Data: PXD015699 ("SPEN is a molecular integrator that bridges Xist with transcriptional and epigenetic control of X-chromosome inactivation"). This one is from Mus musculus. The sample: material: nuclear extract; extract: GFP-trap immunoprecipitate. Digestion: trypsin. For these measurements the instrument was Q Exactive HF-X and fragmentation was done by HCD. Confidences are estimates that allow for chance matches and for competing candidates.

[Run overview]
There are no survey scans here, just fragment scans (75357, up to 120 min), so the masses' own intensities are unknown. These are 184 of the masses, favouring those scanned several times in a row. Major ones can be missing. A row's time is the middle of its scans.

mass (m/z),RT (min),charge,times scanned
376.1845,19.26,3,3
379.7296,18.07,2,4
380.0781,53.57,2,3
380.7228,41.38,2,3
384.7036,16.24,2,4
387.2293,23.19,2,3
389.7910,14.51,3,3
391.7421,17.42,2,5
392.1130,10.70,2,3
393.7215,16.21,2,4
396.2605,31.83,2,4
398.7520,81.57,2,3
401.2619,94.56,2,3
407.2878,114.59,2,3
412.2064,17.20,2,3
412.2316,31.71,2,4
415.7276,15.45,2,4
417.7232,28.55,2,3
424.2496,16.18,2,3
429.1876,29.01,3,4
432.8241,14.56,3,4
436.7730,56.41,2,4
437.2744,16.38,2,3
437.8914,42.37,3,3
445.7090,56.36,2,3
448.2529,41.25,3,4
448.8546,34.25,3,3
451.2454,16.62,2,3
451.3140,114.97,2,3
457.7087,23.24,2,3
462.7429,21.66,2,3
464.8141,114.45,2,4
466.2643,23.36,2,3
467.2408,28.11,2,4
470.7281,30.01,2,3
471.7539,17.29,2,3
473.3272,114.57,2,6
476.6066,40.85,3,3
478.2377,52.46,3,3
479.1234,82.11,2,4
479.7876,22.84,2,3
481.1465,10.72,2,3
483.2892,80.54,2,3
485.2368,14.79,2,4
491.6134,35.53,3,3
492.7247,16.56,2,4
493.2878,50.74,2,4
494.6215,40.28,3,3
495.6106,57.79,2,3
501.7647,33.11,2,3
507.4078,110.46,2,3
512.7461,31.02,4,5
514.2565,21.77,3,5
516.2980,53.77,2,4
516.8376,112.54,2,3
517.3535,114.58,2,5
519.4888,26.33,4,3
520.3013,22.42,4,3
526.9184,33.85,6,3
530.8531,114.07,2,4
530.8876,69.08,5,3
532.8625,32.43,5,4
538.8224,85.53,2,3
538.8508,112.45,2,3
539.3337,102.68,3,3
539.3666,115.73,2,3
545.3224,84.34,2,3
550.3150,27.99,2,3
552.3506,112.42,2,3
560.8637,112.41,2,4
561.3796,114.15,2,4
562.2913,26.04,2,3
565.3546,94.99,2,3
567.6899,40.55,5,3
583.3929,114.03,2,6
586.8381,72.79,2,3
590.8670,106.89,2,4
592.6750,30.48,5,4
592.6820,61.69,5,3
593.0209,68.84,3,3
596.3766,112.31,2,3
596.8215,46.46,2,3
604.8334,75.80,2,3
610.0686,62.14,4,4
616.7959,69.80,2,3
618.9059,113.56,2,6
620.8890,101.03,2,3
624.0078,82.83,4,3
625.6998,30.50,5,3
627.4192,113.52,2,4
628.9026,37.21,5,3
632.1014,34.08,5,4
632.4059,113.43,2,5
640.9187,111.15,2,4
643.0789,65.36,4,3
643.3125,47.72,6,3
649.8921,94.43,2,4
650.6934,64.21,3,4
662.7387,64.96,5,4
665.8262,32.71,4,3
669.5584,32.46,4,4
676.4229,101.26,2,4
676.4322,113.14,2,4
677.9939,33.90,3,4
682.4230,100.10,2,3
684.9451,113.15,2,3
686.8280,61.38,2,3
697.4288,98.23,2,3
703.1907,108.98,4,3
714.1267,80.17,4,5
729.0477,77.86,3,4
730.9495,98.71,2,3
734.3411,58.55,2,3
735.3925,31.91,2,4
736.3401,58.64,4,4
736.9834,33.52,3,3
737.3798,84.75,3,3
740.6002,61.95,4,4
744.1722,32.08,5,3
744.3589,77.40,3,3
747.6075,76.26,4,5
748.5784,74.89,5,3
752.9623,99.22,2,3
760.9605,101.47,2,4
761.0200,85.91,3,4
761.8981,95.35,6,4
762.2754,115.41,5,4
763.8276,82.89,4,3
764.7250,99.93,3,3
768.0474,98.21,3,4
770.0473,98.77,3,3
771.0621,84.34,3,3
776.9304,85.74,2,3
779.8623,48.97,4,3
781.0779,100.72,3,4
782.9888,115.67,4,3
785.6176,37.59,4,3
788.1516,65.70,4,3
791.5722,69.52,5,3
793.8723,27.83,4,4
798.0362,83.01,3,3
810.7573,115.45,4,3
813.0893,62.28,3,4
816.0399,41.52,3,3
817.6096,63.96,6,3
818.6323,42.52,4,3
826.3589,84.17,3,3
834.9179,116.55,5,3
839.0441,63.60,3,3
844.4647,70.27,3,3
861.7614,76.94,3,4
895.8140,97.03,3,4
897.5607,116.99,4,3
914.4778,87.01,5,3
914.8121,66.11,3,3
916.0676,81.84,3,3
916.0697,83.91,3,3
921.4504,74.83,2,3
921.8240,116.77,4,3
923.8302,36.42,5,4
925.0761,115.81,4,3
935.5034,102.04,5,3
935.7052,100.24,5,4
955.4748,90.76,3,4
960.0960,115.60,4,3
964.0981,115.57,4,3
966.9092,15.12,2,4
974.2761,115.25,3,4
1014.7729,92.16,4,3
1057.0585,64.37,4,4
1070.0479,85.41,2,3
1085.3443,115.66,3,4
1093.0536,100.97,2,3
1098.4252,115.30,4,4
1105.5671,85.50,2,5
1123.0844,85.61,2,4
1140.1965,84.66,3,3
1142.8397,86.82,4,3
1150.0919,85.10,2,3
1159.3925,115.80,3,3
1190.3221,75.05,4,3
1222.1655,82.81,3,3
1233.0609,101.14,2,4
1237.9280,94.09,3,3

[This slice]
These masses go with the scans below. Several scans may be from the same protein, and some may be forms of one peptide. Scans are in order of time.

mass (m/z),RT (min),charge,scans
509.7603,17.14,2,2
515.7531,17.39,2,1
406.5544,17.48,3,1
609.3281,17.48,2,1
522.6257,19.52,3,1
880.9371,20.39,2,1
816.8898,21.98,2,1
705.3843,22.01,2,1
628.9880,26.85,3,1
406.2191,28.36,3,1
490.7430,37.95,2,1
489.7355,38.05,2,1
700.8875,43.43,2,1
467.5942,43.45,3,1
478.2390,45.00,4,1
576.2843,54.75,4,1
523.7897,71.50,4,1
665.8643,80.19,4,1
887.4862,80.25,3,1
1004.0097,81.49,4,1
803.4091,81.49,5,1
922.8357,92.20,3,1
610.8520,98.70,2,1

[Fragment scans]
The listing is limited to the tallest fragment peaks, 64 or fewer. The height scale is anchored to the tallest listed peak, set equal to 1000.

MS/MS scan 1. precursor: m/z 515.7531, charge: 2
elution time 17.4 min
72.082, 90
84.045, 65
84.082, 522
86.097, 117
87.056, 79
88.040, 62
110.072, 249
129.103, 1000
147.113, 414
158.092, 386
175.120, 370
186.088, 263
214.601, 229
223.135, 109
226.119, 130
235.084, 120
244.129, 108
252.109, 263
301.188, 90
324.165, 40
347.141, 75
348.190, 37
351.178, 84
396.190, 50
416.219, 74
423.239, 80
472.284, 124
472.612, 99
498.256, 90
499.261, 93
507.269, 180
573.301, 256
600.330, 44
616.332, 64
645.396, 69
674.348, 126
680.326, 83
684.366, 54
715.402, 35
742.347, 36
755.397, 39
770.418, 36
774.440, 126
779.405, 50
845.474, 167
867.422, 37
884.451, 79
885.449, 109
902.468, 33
Assigned peaks: 72.082 [immonium V], 84.045 [immonium E-H2O], 84.082 [immonium K-NH3], 87.056 [a1], 110.072 [immonium H], 129.103 [y1-H2O], 147.113 [y1], 235.084 [b2-NH3], 252.109 [b2], 351.178 [b3], 616.332 [y6-CH4SO], 680.326 [y6], 715.402 [y7-CH4SO], 779.405 [y7]
Candidates:
- NHVASVEM(ox)K, probability 0.90

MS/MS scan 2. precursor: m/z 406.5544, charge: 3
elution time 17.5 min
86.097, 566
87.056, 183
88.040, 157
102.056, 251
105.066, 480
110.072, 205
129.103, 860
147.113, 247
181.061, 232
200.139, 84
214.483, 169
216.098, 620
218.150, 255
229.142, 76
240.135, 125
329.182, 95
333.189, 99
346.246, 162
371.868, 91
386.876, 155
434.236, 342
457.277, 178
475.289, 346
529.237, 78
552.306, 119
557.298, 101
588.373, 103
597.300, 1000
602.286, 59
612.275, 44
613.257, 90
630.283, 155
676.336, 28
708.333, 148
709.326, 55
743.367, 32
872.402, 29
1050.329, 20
Assigned peaks: 86.097 [immonium L/I], 87.056 [a1], 102.056 [immonium E], 129.103 [y1-H2O], 147.113 [y1], 200.139 [y2-H2O], 216.098 [a2], 218.150 [y2], 229.142 [y4-H2O++], 329.182 [int. EKA], 346.246 [y3], 457.277 [y4-H2O], 475.289 [y4], 529.237 [b4], 552.306 [y9++], 588.373 [y5], 602.286 [a5], 612.275 [b5-H2O], 613.257 [b5-NH3], 630.283 [b5], 743.367 [b6], 872.402 [b7]
Candidates:
- NERETLEKAK, probability 0.99

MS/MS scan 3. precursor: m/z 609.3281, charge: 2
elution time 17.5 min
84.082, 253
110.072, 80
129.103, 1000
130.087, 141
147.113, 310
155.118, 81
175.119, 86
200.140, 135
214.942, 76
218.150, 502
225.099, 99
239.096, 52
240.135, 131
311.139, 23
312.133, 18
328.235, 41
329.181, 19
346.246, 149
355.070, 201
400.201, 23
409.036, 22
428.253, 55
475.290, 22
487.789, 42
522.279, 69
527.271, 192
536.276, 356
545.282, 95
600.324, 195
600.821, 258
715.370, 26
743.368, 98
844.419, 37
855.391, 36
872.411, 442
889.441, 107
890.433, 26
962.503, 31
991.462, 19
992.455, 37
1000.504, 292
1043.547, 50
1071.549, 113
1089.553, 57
The same neutral mass as scan 2, in a different charge state and at about the same time. The peaks in common include scan 2's b6, b7, y1, y2, y3 and y4.
Assigned peaks: 84.082 [immonium K-NH3], 129.103 [y1-H2O], 130.087 [y1-NH3], 147.113 [y1], 200.140 [y2-H2O], 218.150 [y2], 328.235 [y3-H2O], 329.181 [int. EKA], 346.246 [y3], 400.201 [b3], 475.290 [y4], 487.789 [y8++], 527.271 [b9-H2O++], 536.276 [b9++], 600.324 [p-H2O++], 600.821 [p-NH3++], 715.370 [a6], 743.368 [b6], 844.419 [a7], 855.391 [b7-NH3], 872.411 [b7], 1000.504 [b8], 1043.547 [a9], 1071.549 [b9]
Candidates:
- NERETLEKAK, probability 0.99

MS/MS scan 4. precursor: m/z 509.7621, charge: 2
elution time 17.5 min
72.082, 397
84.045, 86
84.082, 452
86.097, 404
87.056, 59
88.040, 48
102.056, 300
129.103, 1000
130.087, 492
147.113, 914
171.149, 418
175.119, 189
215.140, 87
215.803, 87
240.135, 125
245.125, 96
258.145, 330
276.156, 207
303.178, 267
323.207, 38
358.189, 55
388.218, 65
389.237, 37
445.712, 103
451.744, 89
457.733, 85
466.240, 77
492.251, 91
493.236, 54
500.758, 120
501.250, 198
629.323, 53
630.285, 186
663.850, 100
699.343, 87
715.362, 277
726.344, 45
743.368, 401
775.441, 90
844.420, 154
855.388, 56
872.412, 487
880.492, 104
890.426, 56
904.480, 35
Relative to scan 2, this peptide measures about 199.13 Da lighter. Shared peaks include scan 2's b5, b6, b7 and y1. Moved by the same mass: scan 2's y4 to 276.156 (y2 here), y5 to 389.237 (y3 here).
Assigned peaks: 84.045 [immonium E-H2O], 84.082 [immonium K-NH3], 86.097 [immonium L/I], 87.056 [a1], 102.056 [immonium E], 129.103 [y1-H2O], 130.087 [y1-NH3], 147.113 [y1], 215.140 [int. TL], 258.145 [y2-H2O], 276.156 [y2], 388.218 [y6++], 389.237 [y3], 500.758 [p-H2O++], 501.250 [p-NH3++], 630.285 [b5], 726.344 [b6-NH3], 743.368 [b6], 844.420 [a7], 855.388 [b7-NH3], 872.412 [b7], 904.480 [y7]
Candidates:
- NERETLEK, probability 0.90

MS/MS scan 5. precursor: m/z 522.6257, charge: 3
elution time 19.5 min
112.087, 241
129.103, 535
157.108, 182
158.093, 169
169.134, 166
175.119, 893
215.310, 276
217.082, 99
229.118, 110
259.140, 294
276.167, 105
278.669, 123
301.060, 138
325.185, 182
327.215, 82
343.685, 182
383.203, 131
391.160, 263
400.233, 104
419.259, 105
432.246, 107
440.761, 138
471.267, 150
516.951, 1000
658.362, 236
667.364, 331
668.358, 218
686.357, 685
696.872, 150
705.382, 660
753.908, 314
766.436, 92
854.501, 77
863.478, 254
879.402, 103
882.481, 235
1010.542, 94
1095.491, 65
Assigned peaks: 112.087 [immonium R-NH3], 157.108 [y1-H2O], 158.093 [y1-NH3], 175.119 [y1], 278.669 [y4++], 325.185 [int. PVQ], 327.215 [b3], 343.685 [b7++], 383.203 [b8-H2O++], 432.246 [y7-NH3++], 440.761 [y7++], 471.267 [b5], 516.951 [p-NH3+++], 658.362 [a7], 667.364 [y5-NH3], 668.358 [b7-H2O], 686.357 [b7], 696.872 [y13-NH3++], 705.382 [y13++], 766.436 [y6-NH3], 863.478 [y7-NH3], 882.481 [b9], 1010.542 [b10]
Candidates:
- RAVSGNTPVQPQRR, probability 0.99

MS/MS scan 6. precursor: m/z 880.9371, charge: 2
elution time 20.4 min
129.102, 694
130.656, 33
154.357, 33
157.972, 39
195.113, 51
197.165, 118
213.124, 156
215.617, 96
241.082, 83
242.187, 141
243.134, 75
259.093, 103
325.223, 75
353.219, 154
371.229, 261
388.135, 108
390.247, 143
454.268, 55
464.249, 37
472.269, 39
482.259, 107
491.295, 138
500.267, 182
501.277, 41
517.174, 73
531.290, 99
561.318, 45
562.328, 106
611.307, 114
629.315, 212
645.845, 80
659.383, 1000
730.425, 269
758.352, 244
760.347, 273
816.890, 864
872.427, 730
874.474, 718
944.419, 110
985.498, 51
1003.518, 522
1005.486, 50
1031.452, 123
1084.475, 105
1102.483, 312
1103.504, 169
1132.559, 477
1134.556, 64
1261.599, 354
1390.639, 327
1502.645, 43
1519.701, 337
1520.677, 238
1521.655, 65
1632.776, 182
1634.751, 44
Assigned peaks: 129.102 [y1-H2O], 241.082 [int. EE-H2O], 242.187 [b2], 243.134 [int. LE], 259.093 [int. EE], 353.219 [b3-H2O], 371.229 [b3], 388.135 [int. EEE], 390.247 [y3], 482.259 [b4-H2O], 491.295 [y4], 500.267 [b4], 517.174 [int. EEEE], 562.328 [y5], 611.307 [b5-H2O], 629.315 [b5], 659.383 [y6], 730.425 [y7], 758.352 [b6], 760.347 [y14++], 816.890 [y15++], 872.427 [p-NH3++], 874.474 [y9], 944.419 [b8], 985.498 [y10-H2O], 1003.518 [y10], 1031.452 [b9], 1084.475 [b10-H2O], 1102.483 [b10], 1132.559 [y11], 1261.599 [y12], 1390.639 [y13], 1502.645 [y14-NH3], 1519.701 [y14], 1632.776 [y15]
Candidates:
- KLEEEEEGSAPATSRK, probability 0.99

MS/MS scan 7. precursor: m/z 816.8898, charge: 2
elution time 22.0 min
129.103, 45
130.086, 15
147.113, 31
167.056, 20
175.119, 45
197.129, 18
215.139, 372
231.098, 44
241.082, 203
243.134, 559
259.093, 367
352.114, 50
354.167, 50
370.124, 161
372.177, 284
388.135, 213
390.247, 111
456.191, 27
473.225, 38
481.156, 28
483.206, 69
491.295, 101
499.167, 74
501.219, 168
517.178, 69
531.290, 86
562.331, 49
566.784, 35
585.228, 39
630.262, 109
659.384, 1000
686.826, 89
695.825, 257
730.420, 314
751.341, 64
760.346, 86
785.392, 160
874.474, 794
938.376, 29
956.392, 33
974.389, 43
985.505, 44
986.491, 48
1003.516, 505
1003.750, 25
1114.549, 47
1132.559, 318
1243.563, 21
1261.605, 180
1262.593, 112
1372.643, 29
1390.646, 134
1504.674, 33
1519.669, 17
Compared with scan 6, this peptide measures about 128.09 Da lighter. The peaks in common include scan 6's y6, y7, y9, y10, y11, y12, y13 and y14++. Shifted by that mass: scan 6's b3 to 243.134 (b2 here), b4 to 372.177 (b3 here), b5 to 501.219 (b4 here), b6 to 630.262 (b5 here), b10 to 974.389 (b9 here).
Assigned peaks: 129.103 [y1-H2O], 130.086 [y1-NH3], 147.113 [y1], 215.139 [a2], 231.098 [int. EE-CO], 241.082 [int. EE-H2O], 243.134 [b2], 259.093 [int. EE], 354.167 [b3-H2O], 370.124 [int. EEE-H2O], 372.177 [b3], 388.135 [int. EEE], 390.247 [y3], 473.225 [a4], 483.206 [b4-H2O], 491.295 [y4], 501.219 [b4], 517.178 [int. EEEE], 562.331 [y5], 566.784 [y11++], 630.262 [b5], 659.384 [y6], 686.826 [y13-H2O++], 695.825 [y13++], 730.420 [y7], 751.341 [y14-H2O++], 760.346 [y14++], 874.474 [y9], 956.392 [b9-H2O], 974.389 [b9], 985.505 [y10-H2O], 986.491 [y10-NH3], 1003.516 [y10], 1114.549 [y11-H2O], 1132.559 [y11], 1261.605 [y12], 1372.643 [y13-H2O], 1390.646 [y13]
Candidates:
- LEEEEEGSAPATSRK, probability 0.99

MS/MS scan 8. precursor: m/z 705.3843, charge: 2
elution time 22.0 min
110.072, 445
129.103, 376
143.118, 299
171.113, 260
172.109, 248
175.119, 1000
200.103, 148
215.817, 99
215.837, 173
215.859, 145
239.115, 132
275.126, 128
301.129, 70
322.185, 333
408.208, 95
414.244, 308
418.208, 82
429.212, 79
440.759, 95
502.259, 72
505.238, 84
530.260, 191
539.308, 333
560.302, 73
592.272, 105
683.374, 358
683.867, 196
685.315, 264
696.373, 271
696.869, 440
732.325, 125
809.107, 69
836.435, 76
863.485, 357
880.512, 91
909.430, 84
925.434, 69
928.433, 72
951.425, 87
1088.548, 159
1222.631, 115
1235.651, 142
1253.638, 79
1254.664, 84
Compared with scan 5, the neutral mass is about 156.10 Da lighter. Recurring here: scan 5's y1 and y7++. Moved by the same mass: scan 5's b3 to 171.113 (b2 here), b7 to 530.260 (b6 here).
Assigned peaks: 143.118 [a2], 171.113 [b2], 175.119 [y1], 429.212 [b5], 440.759 [y7++], 502.259 [a6], 530.260 [b6], 539.308 [y4-NH3], 696.373 [p-H2O++], 696.869 [p-NH3++], 863.485 [y7-NH3], 880.512 [y7], 1222.631 [y11-NH3], 1235.651 [b12]
Candidates:
- AVSGNTPVQPQRR, probability 0.90

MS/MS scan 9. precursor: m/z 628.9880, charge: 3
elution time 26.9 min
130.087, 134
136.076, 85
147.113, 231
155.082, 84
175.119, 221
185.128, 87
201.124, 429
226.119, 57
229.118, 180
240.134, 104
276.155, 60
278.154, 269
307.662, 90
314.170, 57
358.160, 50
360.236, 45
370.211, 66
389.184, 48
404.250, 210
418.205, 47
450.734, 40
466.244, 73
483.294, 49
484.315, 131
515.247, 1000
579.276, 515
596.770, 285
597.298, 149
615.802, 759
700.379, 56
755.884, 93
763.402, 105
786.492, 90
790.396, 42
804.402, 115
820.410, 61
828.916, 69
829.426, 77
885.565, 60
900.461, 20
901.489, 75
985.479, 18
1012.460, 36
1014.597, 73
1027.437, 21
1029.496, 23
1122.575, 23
Assigned peaks: 130.087 [y1-NH3], 147.113 [y1], 201.124 [a2], 229.118 [b2], 278.154 [y2], 307.662 [b5++], 358.160 [b3], 389.184 [y3-H2O], 450.734 [y8++], 515.247 [int. EQKE], 597.298 [b5-NH3], 700.379 [y12++], 755.884 [y13-NH3++], 763.402 [y7], 804.402 [b14++], 820.410 [y14-NH3++], 828.916 [y14++], 900.461 [y8]
Candidates:
- DLEQKEKNHVASVEMK, probability 0.99

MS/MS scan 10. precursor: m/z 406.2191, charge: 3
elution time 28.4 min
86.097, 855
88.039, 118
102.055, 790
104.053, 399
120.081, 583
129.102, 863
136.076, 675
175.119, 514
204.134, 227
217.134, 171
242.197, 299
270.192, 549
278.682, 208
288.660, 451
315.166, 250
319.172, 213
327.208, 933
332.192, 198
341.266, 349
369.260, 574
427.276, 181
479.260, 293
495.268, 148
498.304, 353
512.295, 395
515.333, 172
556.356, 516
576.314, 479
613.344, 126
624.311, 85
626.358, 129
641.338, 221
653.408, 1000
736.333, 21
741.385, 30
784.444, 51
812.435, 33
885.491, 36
Assigned peaks: 86.097 [immonium L/I], 102.055 [immonium E], 120.081 [immonium F], 129.102 [y1-H2O], 204.134 [y2], 288.660 [y5++], 315.166 [y3-NH3], 332.192 [y3], 479.260 [y4], 495.268 [b5-NH3], 512.295 [b5], 576.314 [y5], 613.344 [a6], 624.311 [b6-NH3], 641.338 [b6]
Candidates:
- QRGIGEPFQGK, probability 0.99

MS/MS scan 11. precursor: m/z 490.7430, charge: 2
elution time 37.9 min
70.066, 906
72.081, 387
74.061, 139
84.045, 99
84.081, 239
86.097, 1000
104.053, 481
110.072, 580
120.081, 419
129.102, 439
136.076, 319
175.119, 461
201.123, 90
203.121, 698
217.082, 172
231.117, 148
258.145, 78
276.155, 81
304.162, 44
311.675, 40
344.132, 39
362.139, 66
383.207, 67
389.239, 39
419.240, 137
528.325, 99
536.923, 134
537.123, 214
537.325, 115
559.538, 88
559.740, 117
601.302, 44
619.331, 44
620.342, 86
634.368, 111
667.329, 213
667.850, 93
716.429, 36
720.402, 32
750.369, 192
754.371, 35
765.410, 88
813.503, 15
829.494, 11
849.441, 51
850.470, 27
Assigned peaks: 72.081 [immonium V], 74.061 [immonium T], 84.045 [immonium E-H2O], 84.081 [immonium K-NH3], 86.097 [immonium L/I], 104.053 [immonium M], 129.102 [y1-H2O], 203.121 [a2], 231.117 [b2], 258.145 [y2-H2O], 276.155 [y2], 362.139 [int. MET], 389.239 [y3], 619.331 [y5], 750.369 [y6], 849.441 [y7]
Candidates:
- MVMETIEK, probability 0.99

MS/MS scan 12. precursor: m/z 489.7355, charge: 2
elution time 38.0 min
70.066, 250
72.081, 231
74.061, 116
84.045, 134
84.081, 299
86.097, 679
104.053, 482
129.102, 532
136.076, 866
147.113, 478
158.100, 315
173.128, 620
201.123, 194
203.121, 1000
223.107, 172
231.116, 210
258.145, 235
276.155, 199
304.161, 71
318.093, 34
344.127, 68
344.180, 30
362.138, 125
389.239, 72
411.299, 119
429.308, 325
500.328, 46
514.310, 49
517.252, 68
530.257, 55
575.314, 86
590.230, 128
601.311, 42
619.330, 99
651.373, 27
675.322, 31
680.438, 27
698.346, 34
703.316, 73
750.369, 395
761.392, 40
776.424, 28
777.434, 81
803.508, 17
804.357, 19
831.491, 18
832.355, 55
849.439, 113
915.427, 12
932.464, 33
Against scan 11, the neutral mass is about 2.01 Da lighter. Recurring here: scan 11's b2, y2 and y3.
Assigned peaks: 72.081 [immonium V], 74.061 [immonium T], 84.045 [immonium E-H2O], 84.081 [immonium K-NH3], 86.097 [immonium L/I], 104.053 [immonium M], 129.102 [y1-H2O], 147.113 [y1], 203.121 [a2], 231.116 [b2], 258.145 [y2-H2O], 276.155 [y2], 344.180 [int. TIE], 389.239 [y3], 590.230 [b5], 675.322 [a6], 703.316 [b6], 804.357 [a7], 832.355 [b7]
Candidates:
- MVM(ox)E(-h2o)TIEK, probability 0.50
- MVM(ox)ET(-h2o)IEK, probability 0.35
The site of the modification is ambiguous.

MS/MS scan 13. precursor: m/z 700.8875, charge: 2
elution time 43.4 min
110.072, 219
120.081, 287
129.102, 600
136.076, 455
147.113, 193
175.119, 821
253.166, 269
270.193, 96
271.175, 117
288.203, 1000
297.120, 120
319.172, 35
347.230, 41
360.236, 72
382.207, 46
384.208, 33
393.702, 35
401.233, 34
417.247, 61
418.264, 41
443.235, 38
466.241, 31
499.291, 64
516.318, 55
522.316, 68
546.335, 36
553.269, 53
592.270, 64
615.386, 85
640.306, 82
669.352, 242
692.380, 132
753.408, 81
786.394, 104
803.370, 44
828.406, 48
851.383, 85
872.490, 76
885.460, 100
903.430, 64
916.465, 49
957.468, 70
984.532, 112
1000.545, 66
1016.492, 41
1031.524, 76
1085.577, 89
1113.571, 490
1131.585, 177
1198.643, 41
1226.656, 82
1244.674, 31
Assigned peaks: 175.119 [y1], 253.166 [b2-NH3], 270.193 [b2], 271.175 [y2-NH3], 288.203 [y2], 384.208 [b3-NH3], 393.702 [b6++], 401.233 [b3], 417.247 [y3], 443.235 [b7++], 499.291 [y4-NH3], 516.318 [y4], 615.386 [y5], 692.380 [p-NH3++], 786.394 [b6], 872.490 [y7], 885.460 [b7], 984.532 [b8], 1000.545 [y8], 1085.577 [a9], 1113.571 [b9], 1131.585 [y9], 1226.656 [b10]
Candidates:
- LRMQQEVVELR, probability 0.99

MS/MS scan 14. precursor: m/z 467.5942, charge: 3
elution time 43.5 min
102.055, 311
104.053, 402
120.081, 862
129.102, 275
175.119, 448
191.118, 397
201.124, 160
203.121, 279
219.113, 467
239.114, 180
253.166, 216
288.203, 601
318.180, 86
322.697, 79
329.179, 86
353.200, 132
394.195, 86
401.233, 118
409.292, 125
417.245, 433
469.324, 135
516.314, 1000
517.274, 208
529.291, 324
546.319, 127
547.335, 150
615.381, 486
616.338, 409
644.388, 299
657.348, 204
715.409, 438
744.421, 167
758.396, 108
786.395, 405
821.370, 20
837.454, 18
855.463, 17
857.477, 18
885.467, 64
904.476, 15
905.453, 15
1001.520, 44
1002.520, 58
The same neutral mass as scan 13, in a different charge state and at about the same time. The peaks in common include scan 13's b3, b6, b7, y1, y2, y3, y4 and y5.
Assigned peaks: 102.055 [immonium E], 104.053 [immonium M], 175.119 [y1], 253.166 [b2-NH3], 288.203 [y2], 329.179 [b5++], 401.233 [b3], 417.245 [y3], 516.314 [y4], 529.291 [b4], 615.381 [y5], 657.348 [b5], 744.421 [y6], 758.396 [a6], 786.395 [b6], 855.463 [y7-NH3], 885.467 [b7]
Candidates:
- LRMQQEVVELR, probability 0.99
Probably co-isolated: MVEMQKDPMEPPRFK (4+), giving 547.335 [y4], 644.388 [y5], 904.476 [y7], 1001.520 [y8]

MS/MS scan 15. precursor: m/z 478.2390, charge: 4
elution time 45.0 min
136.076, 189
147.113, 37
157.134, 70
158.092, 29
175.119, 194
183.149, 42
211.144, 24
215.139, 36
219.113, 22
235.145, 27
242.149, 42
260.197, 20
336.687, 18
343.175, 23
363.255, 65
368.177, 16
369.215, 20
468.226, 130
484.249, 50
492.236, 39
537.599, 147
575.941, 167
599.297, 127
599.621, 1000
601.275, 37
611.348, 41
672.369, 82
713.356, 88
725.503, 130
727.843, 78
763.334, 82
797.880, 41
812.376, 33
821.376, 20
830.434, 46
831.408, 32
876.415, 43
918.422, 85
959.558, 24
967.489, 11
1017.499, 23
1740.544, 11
Assigned peaks: 136.076 [immonium Y], 157.134 [a2], 158.092 [y1-NH3], 175.119 [y1], 343.175 [int. ADR], 468.226 [y7++], 492.236 [y3], 537.599 [y13+++], 575.941 [y14+++], 599.297 [y9++], 599.621 [y15+++], 713.356 [b7], 727.843 [y12++], 876.415 [b8], 918.422 [y7-NH3], 1017.499 [y8-NH3]
Candidates:
- IADRGAEYVSAREWMR, probability 0.99

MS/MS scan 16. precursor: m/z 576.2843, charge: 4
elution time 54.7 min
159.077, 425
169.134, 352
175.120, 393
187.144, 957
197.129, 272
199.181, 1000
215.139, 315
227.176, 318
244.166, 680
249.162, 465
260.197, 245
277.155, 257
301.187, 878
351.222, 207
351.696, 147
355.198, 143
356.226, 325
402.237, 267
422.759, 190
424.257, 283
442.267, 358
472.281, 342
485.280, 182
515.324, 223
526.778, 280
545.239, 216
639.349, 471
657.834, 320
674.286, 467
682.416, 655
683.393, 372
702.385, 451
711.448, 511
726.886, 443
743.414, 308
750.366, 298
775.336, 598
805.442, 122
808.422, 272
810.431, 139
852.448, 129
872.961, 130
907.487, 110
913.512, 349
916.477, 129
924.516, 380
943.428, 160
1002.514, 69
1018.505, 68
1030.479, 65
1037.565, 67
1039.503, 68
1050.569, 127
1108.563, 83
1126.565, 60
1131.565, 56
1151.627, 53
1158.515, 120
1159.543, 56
Assigned peaks: 249.162 [y5-H2O++], 301.187 [y3], 356.226 [y7++], 402.237 [y4], 515.324 [y5], 545.239 [b4], 674.286 [b5], 711.448 [y7], 775.336 [b6], 943.428 [b8], 1030.479 [b9], 1158.515 [b10]
Candidates:
- SRWDETPASQMGGSTPVLTPGK, probability 0.90

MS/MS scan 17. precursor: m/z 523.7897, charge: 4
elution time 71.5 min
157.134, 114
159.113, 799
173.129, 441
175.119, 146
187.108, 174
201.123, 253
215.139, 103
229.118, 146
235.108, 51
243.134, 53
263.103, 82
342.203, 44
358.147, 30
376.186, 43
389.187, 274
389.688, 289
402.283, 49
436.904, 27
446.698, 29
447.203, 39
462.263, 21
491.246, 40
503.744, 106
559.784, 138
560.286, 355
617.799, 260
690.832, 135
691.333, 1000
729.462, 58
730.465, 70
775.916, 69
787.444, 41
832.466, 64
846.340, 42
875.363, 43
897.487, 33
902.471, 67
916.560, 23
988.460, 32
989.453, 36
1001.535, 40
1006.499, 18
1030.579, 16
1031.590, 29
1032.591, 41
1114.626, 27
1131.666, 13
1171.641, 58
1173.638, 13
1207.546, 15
Assigned peaks: 173.129 [a2], 175.119 [y1], 201.123 [b2], 342.203 [int. LVE], 402.283 [y3], 436.904 [y11+++], 775.916 [y13++], 787.444 [y6], 832.466 [y14++], 902.471 [y7], 1001.535 [y8], 1114.626 [y9], 1171.641 [y10]
Candidates:
- SLVEIIEHGLVDEQQKVR, probability 0.99

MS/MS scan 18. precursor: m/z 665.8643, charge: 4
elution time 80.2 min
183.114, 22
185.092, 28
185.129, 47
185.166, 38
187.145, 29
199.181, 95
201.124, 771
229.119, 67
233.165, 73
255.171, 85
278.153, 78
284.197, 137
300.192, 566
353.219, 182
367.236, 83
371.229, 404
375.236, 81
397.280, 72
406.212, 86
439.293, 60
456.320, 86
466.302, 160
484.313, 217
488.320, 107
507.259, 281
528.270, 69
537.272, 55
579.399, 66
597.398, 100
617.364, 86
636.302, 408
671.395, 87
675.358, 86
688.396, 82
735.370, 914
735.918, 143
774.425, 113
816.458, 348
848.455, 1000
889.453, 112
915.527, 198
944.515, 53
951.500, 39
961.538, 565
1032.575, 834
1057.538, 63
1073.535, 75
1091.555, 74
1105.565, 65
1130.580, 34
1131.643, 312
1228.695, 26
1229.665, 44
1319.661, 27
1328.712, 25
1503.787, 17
Assigned peaks: 375.236 [y3], 488.320 [y4], 537.272 [b9-H2O++], 617.364 [y5], 671.395 [y13++], 675.358 [b5], 688.396 [y6], 735.918 [y14++], 774.425 [b6], 816.458 [y8], 889.453 [b7], 915.527 [y9], 951.500 [b17++], 1073.535 [b9-H2O], 1091.555 [b9], 1228.695 [y12], 1319.661 [b11], 1503.787 [b13]
Candidates:
- NYRQLVDTTVELANKVGAAEIISR, probability 0.99
Probably co-isolated: SLVALLVETQMK (2+), giving 201.124 [b2], 278.153 [y2], 300.192 [b3], 371.229 [b4], 406.212 [y3], 484.313 [b5], 507.259 [y4], 597.398 [b6], 636.302 [y5], 735.370 [y6], 848.455 [y7], 961.538 [y8], 1032.575 [y9], 1131.643 [y10]

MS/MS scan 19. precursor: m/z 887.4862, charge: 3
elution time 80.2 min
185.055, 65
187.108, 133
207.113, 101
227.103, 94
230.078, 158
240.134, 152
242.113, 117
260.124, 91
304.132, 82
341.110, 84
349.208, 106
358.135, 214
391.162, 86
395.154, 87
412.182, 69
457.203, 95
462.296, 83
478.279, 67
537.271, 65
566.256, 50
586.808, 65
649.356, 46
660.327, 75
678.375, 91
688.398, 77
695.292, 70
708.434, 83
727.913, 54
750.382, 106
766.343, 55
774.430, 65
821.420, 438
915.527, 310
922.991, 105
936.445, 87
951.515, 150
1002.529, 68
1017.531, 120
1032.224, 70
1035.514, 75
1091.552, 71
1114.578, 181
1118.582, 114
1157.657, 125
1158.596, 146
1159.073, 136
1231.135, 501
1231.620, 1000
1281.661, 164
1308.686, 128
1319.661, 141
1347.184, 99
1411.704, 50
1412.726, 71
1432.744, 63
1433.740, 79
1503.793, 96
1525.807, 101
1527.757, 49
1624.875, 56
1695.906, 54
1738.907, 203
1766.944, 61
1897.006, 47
The same neutral mass as scan 18, at another charge and at about the same time. Recurring here: scan 18's b6, b9, b11, b13, b17++, y6 and y9.
Assigned peaks: 537.271 [b9-H2O++], 586.808 [b10-H2O++], 660.327 [b11++], 688.398 [y6], 774.430 [b6], 915.527 [y9], 922.991 [b16++], 951.515 [b17++], 1091.552 [b9], 1157.657 [y11], 1319.661 [b11], 1432.744 [b12], 1433.740 [b12 iso1], 1503.793 [b13]
Candidates:
- NYRQLVDTTVELANKVGAAEIISR, probability 0.90
Probably co-isolated: DNQVVQLHPSTVLDHKPEWVLYNEFVLTTK (4+), giving 230.078 [b2], 349.208 [y3], 358.135 [b3], 457.203 [b4], 462.296 [y4], 708.434 [y6], 1114.578 [y9], 1738.907 [y14]

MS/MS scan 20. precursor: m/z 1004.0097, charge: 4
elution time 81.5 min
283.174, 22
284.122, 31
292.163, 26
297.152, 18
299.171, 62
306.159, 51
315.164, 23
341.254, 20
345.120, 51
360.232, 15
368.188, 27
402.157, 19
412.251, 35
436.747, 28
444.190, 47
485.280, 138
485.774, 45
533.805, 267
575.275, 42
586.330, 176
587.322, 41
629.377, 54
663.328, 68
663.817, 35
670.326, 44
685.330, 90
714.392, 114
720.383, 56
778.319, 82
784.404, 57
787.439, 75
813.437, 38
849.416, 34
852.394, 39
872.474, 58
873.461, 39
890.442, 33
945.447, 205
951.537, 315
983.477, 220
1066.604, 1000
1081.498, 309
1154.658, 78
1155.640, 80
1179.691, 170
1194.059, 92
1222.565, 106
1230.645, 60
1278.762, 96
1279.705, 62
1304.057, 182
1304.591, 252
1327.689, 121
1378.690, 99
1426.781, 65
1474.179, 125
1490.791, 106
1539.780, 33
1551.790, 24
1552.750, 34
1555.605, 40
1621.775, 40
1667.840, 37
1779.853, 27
Assigned peaks: 284.122 [int. PEG], 341.254 [int. KVL], 436.747 [y8++], 485.280 [y9++], 533.805 [y10++], 663.328 [b11++], 945.447 [b24+++], 1066.604 [y10], 1179.691 [y11], 1194.059 [b20++], 1222.565 [b21++], 1278.762 [y12]
Candidates:
- EIDERNRPLSDEELDAMFPEGYKVLPPPAGYVPIR, probability 0.60

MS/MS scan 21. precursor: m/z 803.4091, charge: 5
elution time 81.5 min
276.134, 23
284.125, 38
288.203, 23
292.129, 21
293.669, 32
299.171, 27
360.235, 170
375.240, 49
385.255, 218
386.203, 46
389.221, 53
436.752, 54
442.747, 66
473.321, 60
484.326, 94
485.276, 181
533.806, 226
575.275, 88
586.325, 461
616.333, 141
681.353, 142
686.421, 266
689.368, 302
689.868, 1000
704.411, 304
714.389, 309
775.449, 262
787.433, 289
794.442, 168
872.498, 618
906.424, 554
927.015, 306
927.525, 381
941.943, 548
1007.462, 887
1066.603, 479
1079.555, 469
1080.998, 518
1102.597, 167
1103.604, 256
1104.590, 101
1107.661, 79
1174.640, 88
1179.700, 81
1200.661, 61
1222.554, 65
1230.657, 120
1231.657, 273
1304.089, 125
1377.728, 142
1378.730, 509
Assigned peaks: 284.125 [int. PEG], 288.203 [y2], 292.129 [int. AGY], 385.255 [y3], 436.752 [y8++], 484.326 [y4], 485.276 [y9++], 533.806 [y10++], 704.411 [y6], 775.449 [y7], 872.498 [y8], 906.424 [b15++], 927.015 [y17++], 927.525 [y17++ iso1], 941.943 [b16++], 1007.462 [b17++], 1066.603 [y10], 1080.998 [b18++], 1222.554 [b21++], 1304.089 [b22++]
Candidates:
- EIDERNRPLSDEELDAMFPEGYKVLPPPAGYVPIR, probability 0.90

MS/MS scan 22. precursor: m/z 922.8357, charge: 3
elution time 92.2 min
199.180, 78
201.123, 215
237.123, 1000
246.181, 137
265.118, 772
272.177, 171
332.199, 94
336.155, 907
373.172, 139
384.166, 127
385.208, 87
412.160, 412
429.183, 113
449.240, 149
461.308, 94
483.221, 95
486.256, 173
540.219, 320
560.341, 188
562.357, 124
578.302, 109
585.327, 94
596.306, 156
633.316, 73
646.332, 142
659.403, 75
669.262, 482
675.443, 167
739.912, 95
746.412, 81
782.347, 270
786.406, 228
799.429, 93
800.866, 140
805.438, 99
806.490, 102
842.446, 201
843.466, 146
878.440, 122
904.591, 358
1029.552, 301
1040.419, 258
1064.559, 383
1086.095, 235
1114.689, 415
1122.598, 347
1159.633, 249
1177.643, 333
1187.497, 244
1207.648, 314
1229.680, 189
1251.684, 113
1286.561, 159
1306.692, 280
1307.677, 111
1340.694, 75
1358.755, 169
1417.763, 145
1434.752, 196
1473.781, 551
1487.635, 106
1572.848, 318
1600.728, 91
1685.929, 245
Assigned peaks: 201.123 [int. TV], 237.123 [a2], 265.118 [b2], 332.199 [int. ALF], 336.155 [b3], 373.172 [int. GDTV], 449.240 [b4], 461.308 [y4], 562.357 [y5], 578.302 [b5-H2O], 596.306 [b5], 675.443 [y6], 843.466 [y16++], 1029.552 [y20++], 1086.095 [y21++], 1114.689 [y11], 1159.633 [y22++], 1207.648 [y23-NH3++], 1251.684 [y24++], 1358.755 [y13], 1473.781 [y14], 1572.848 [y15], 1685.929 [y16]
Candidates:
- TYALFIGDTVLVDEDGPATILTSVKK, probability 0.98

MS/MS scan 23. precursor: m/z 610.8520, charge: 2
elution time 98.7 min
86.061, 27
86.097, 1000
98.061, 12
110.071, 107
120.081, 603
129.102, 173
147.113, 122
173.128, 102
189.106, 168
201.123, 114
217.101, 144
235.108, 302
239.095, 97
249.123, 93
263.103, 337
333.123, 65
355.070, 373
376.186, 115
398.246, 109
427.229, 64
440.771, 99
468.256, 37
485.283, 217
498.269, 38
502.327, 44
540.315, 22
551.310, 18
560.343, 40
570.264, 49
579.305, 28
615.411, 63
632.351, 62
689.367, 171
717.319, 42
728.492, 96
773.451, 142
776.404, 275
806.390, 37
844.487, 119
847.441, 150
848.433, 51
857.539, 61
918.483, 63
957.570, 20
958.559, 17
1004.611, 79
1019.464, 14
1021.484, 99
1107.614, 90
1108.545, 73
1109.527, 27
Assigned peaks: 86.097 [immonium L/I], 120.081 [immonium F], 129.102 [y1-H2O], 147.113 [y1], 189.106 [a2], 217.101 [b2], 502.327 [y4], 615.411 [y5], 728.492 [y6], 848.433 [b7], 857.539 [y7], 1004.611 [y8], 1107.614 [y9]
Candidates:
- ICFELLELLK, probability 0.99

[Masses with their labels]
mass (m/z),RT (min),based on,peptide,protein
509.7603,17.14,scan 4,NERETLEK,Tpx2
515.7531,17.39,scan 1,NHVASVEM(ox)K,Tpx2
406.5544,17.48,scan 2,NERETLEKAK,Tpx2
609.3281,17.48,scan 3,NERETLEKAK,Tpx2
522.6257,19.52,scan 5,RAVSGNTPVQPQRR,Tpx2
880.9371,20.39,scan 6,KLEEEEEGSAPATSRK,Tpx2
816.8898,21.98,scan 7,LEEEEEGSAPATSRK,Tpx2
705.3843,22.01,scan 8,AVSGNTPVQPQRR,Tpx2
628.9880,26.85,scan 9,DLEQKEKNHVASVEMK,Tpx2
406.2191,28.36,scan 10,QRGIGEPFQGK,Tpx2
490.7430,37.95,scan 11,MVMETIEK,Sf3b1
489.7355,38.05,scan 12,MVM(ox)E(-h2o)TIEK (site uncertain),Sf3b1
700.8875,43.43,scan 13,LRMQQEVVELR,Tpx2
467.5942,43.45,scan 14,LRMQQEVVELR,Tpx2
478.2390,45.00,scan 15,IADRGAEYVSAREWMR,Sf3b1
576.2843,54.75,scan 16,SRWDETPASQMGGSTPVLTPGK,Sf3b1
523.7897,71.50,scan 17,SLVEIIEHGLVDEQQKVR,Sf3b1
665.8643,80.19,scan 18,NYRQLVDTTVELANKVGAAEIISR,Sf3b1
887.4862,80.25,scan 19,NYRQLVDTTVELANKVGAAEIISR,Sf3b1
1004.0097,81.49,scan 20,EIDERNRPLSDEELDAMFPEGYKVLPPPAGYVPIR (uncertain),"Sf3b1, if the peptide is right"
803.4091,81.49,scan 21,EIDERNRPLSDEELDAMFPEGYKVLPPPAGYVPIR,Sf3b1
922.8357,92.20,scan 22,TYALFIGDTVLVDEDGPATILTSVKK,Supt16h
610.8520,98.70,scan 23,ICFELLELLK,Sf3b1

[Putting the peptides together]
- Scans 1, 2, 3, 4, 5, 6, 7, 8, 9, 10, 13 and 14: 10 peptides of Targeting protein for Xklp2 (Tpx2, A2APB8). These scans cover residues 48-58, 107-120, 129-144, 168-193 and 221-231 of its 745 residues.
- Scans 11, 12, 15, 16, 17, 18, 19, 21 and 23: 7 peptides of Splicing factor 3B subunit 1 (Sf3b1, Q99NB9). These scans cover residues 336-357, 391-425, 685-702, 829-852, 867-874 and 1042-1067 of its 1304 residues. Scan 20 may belong here too.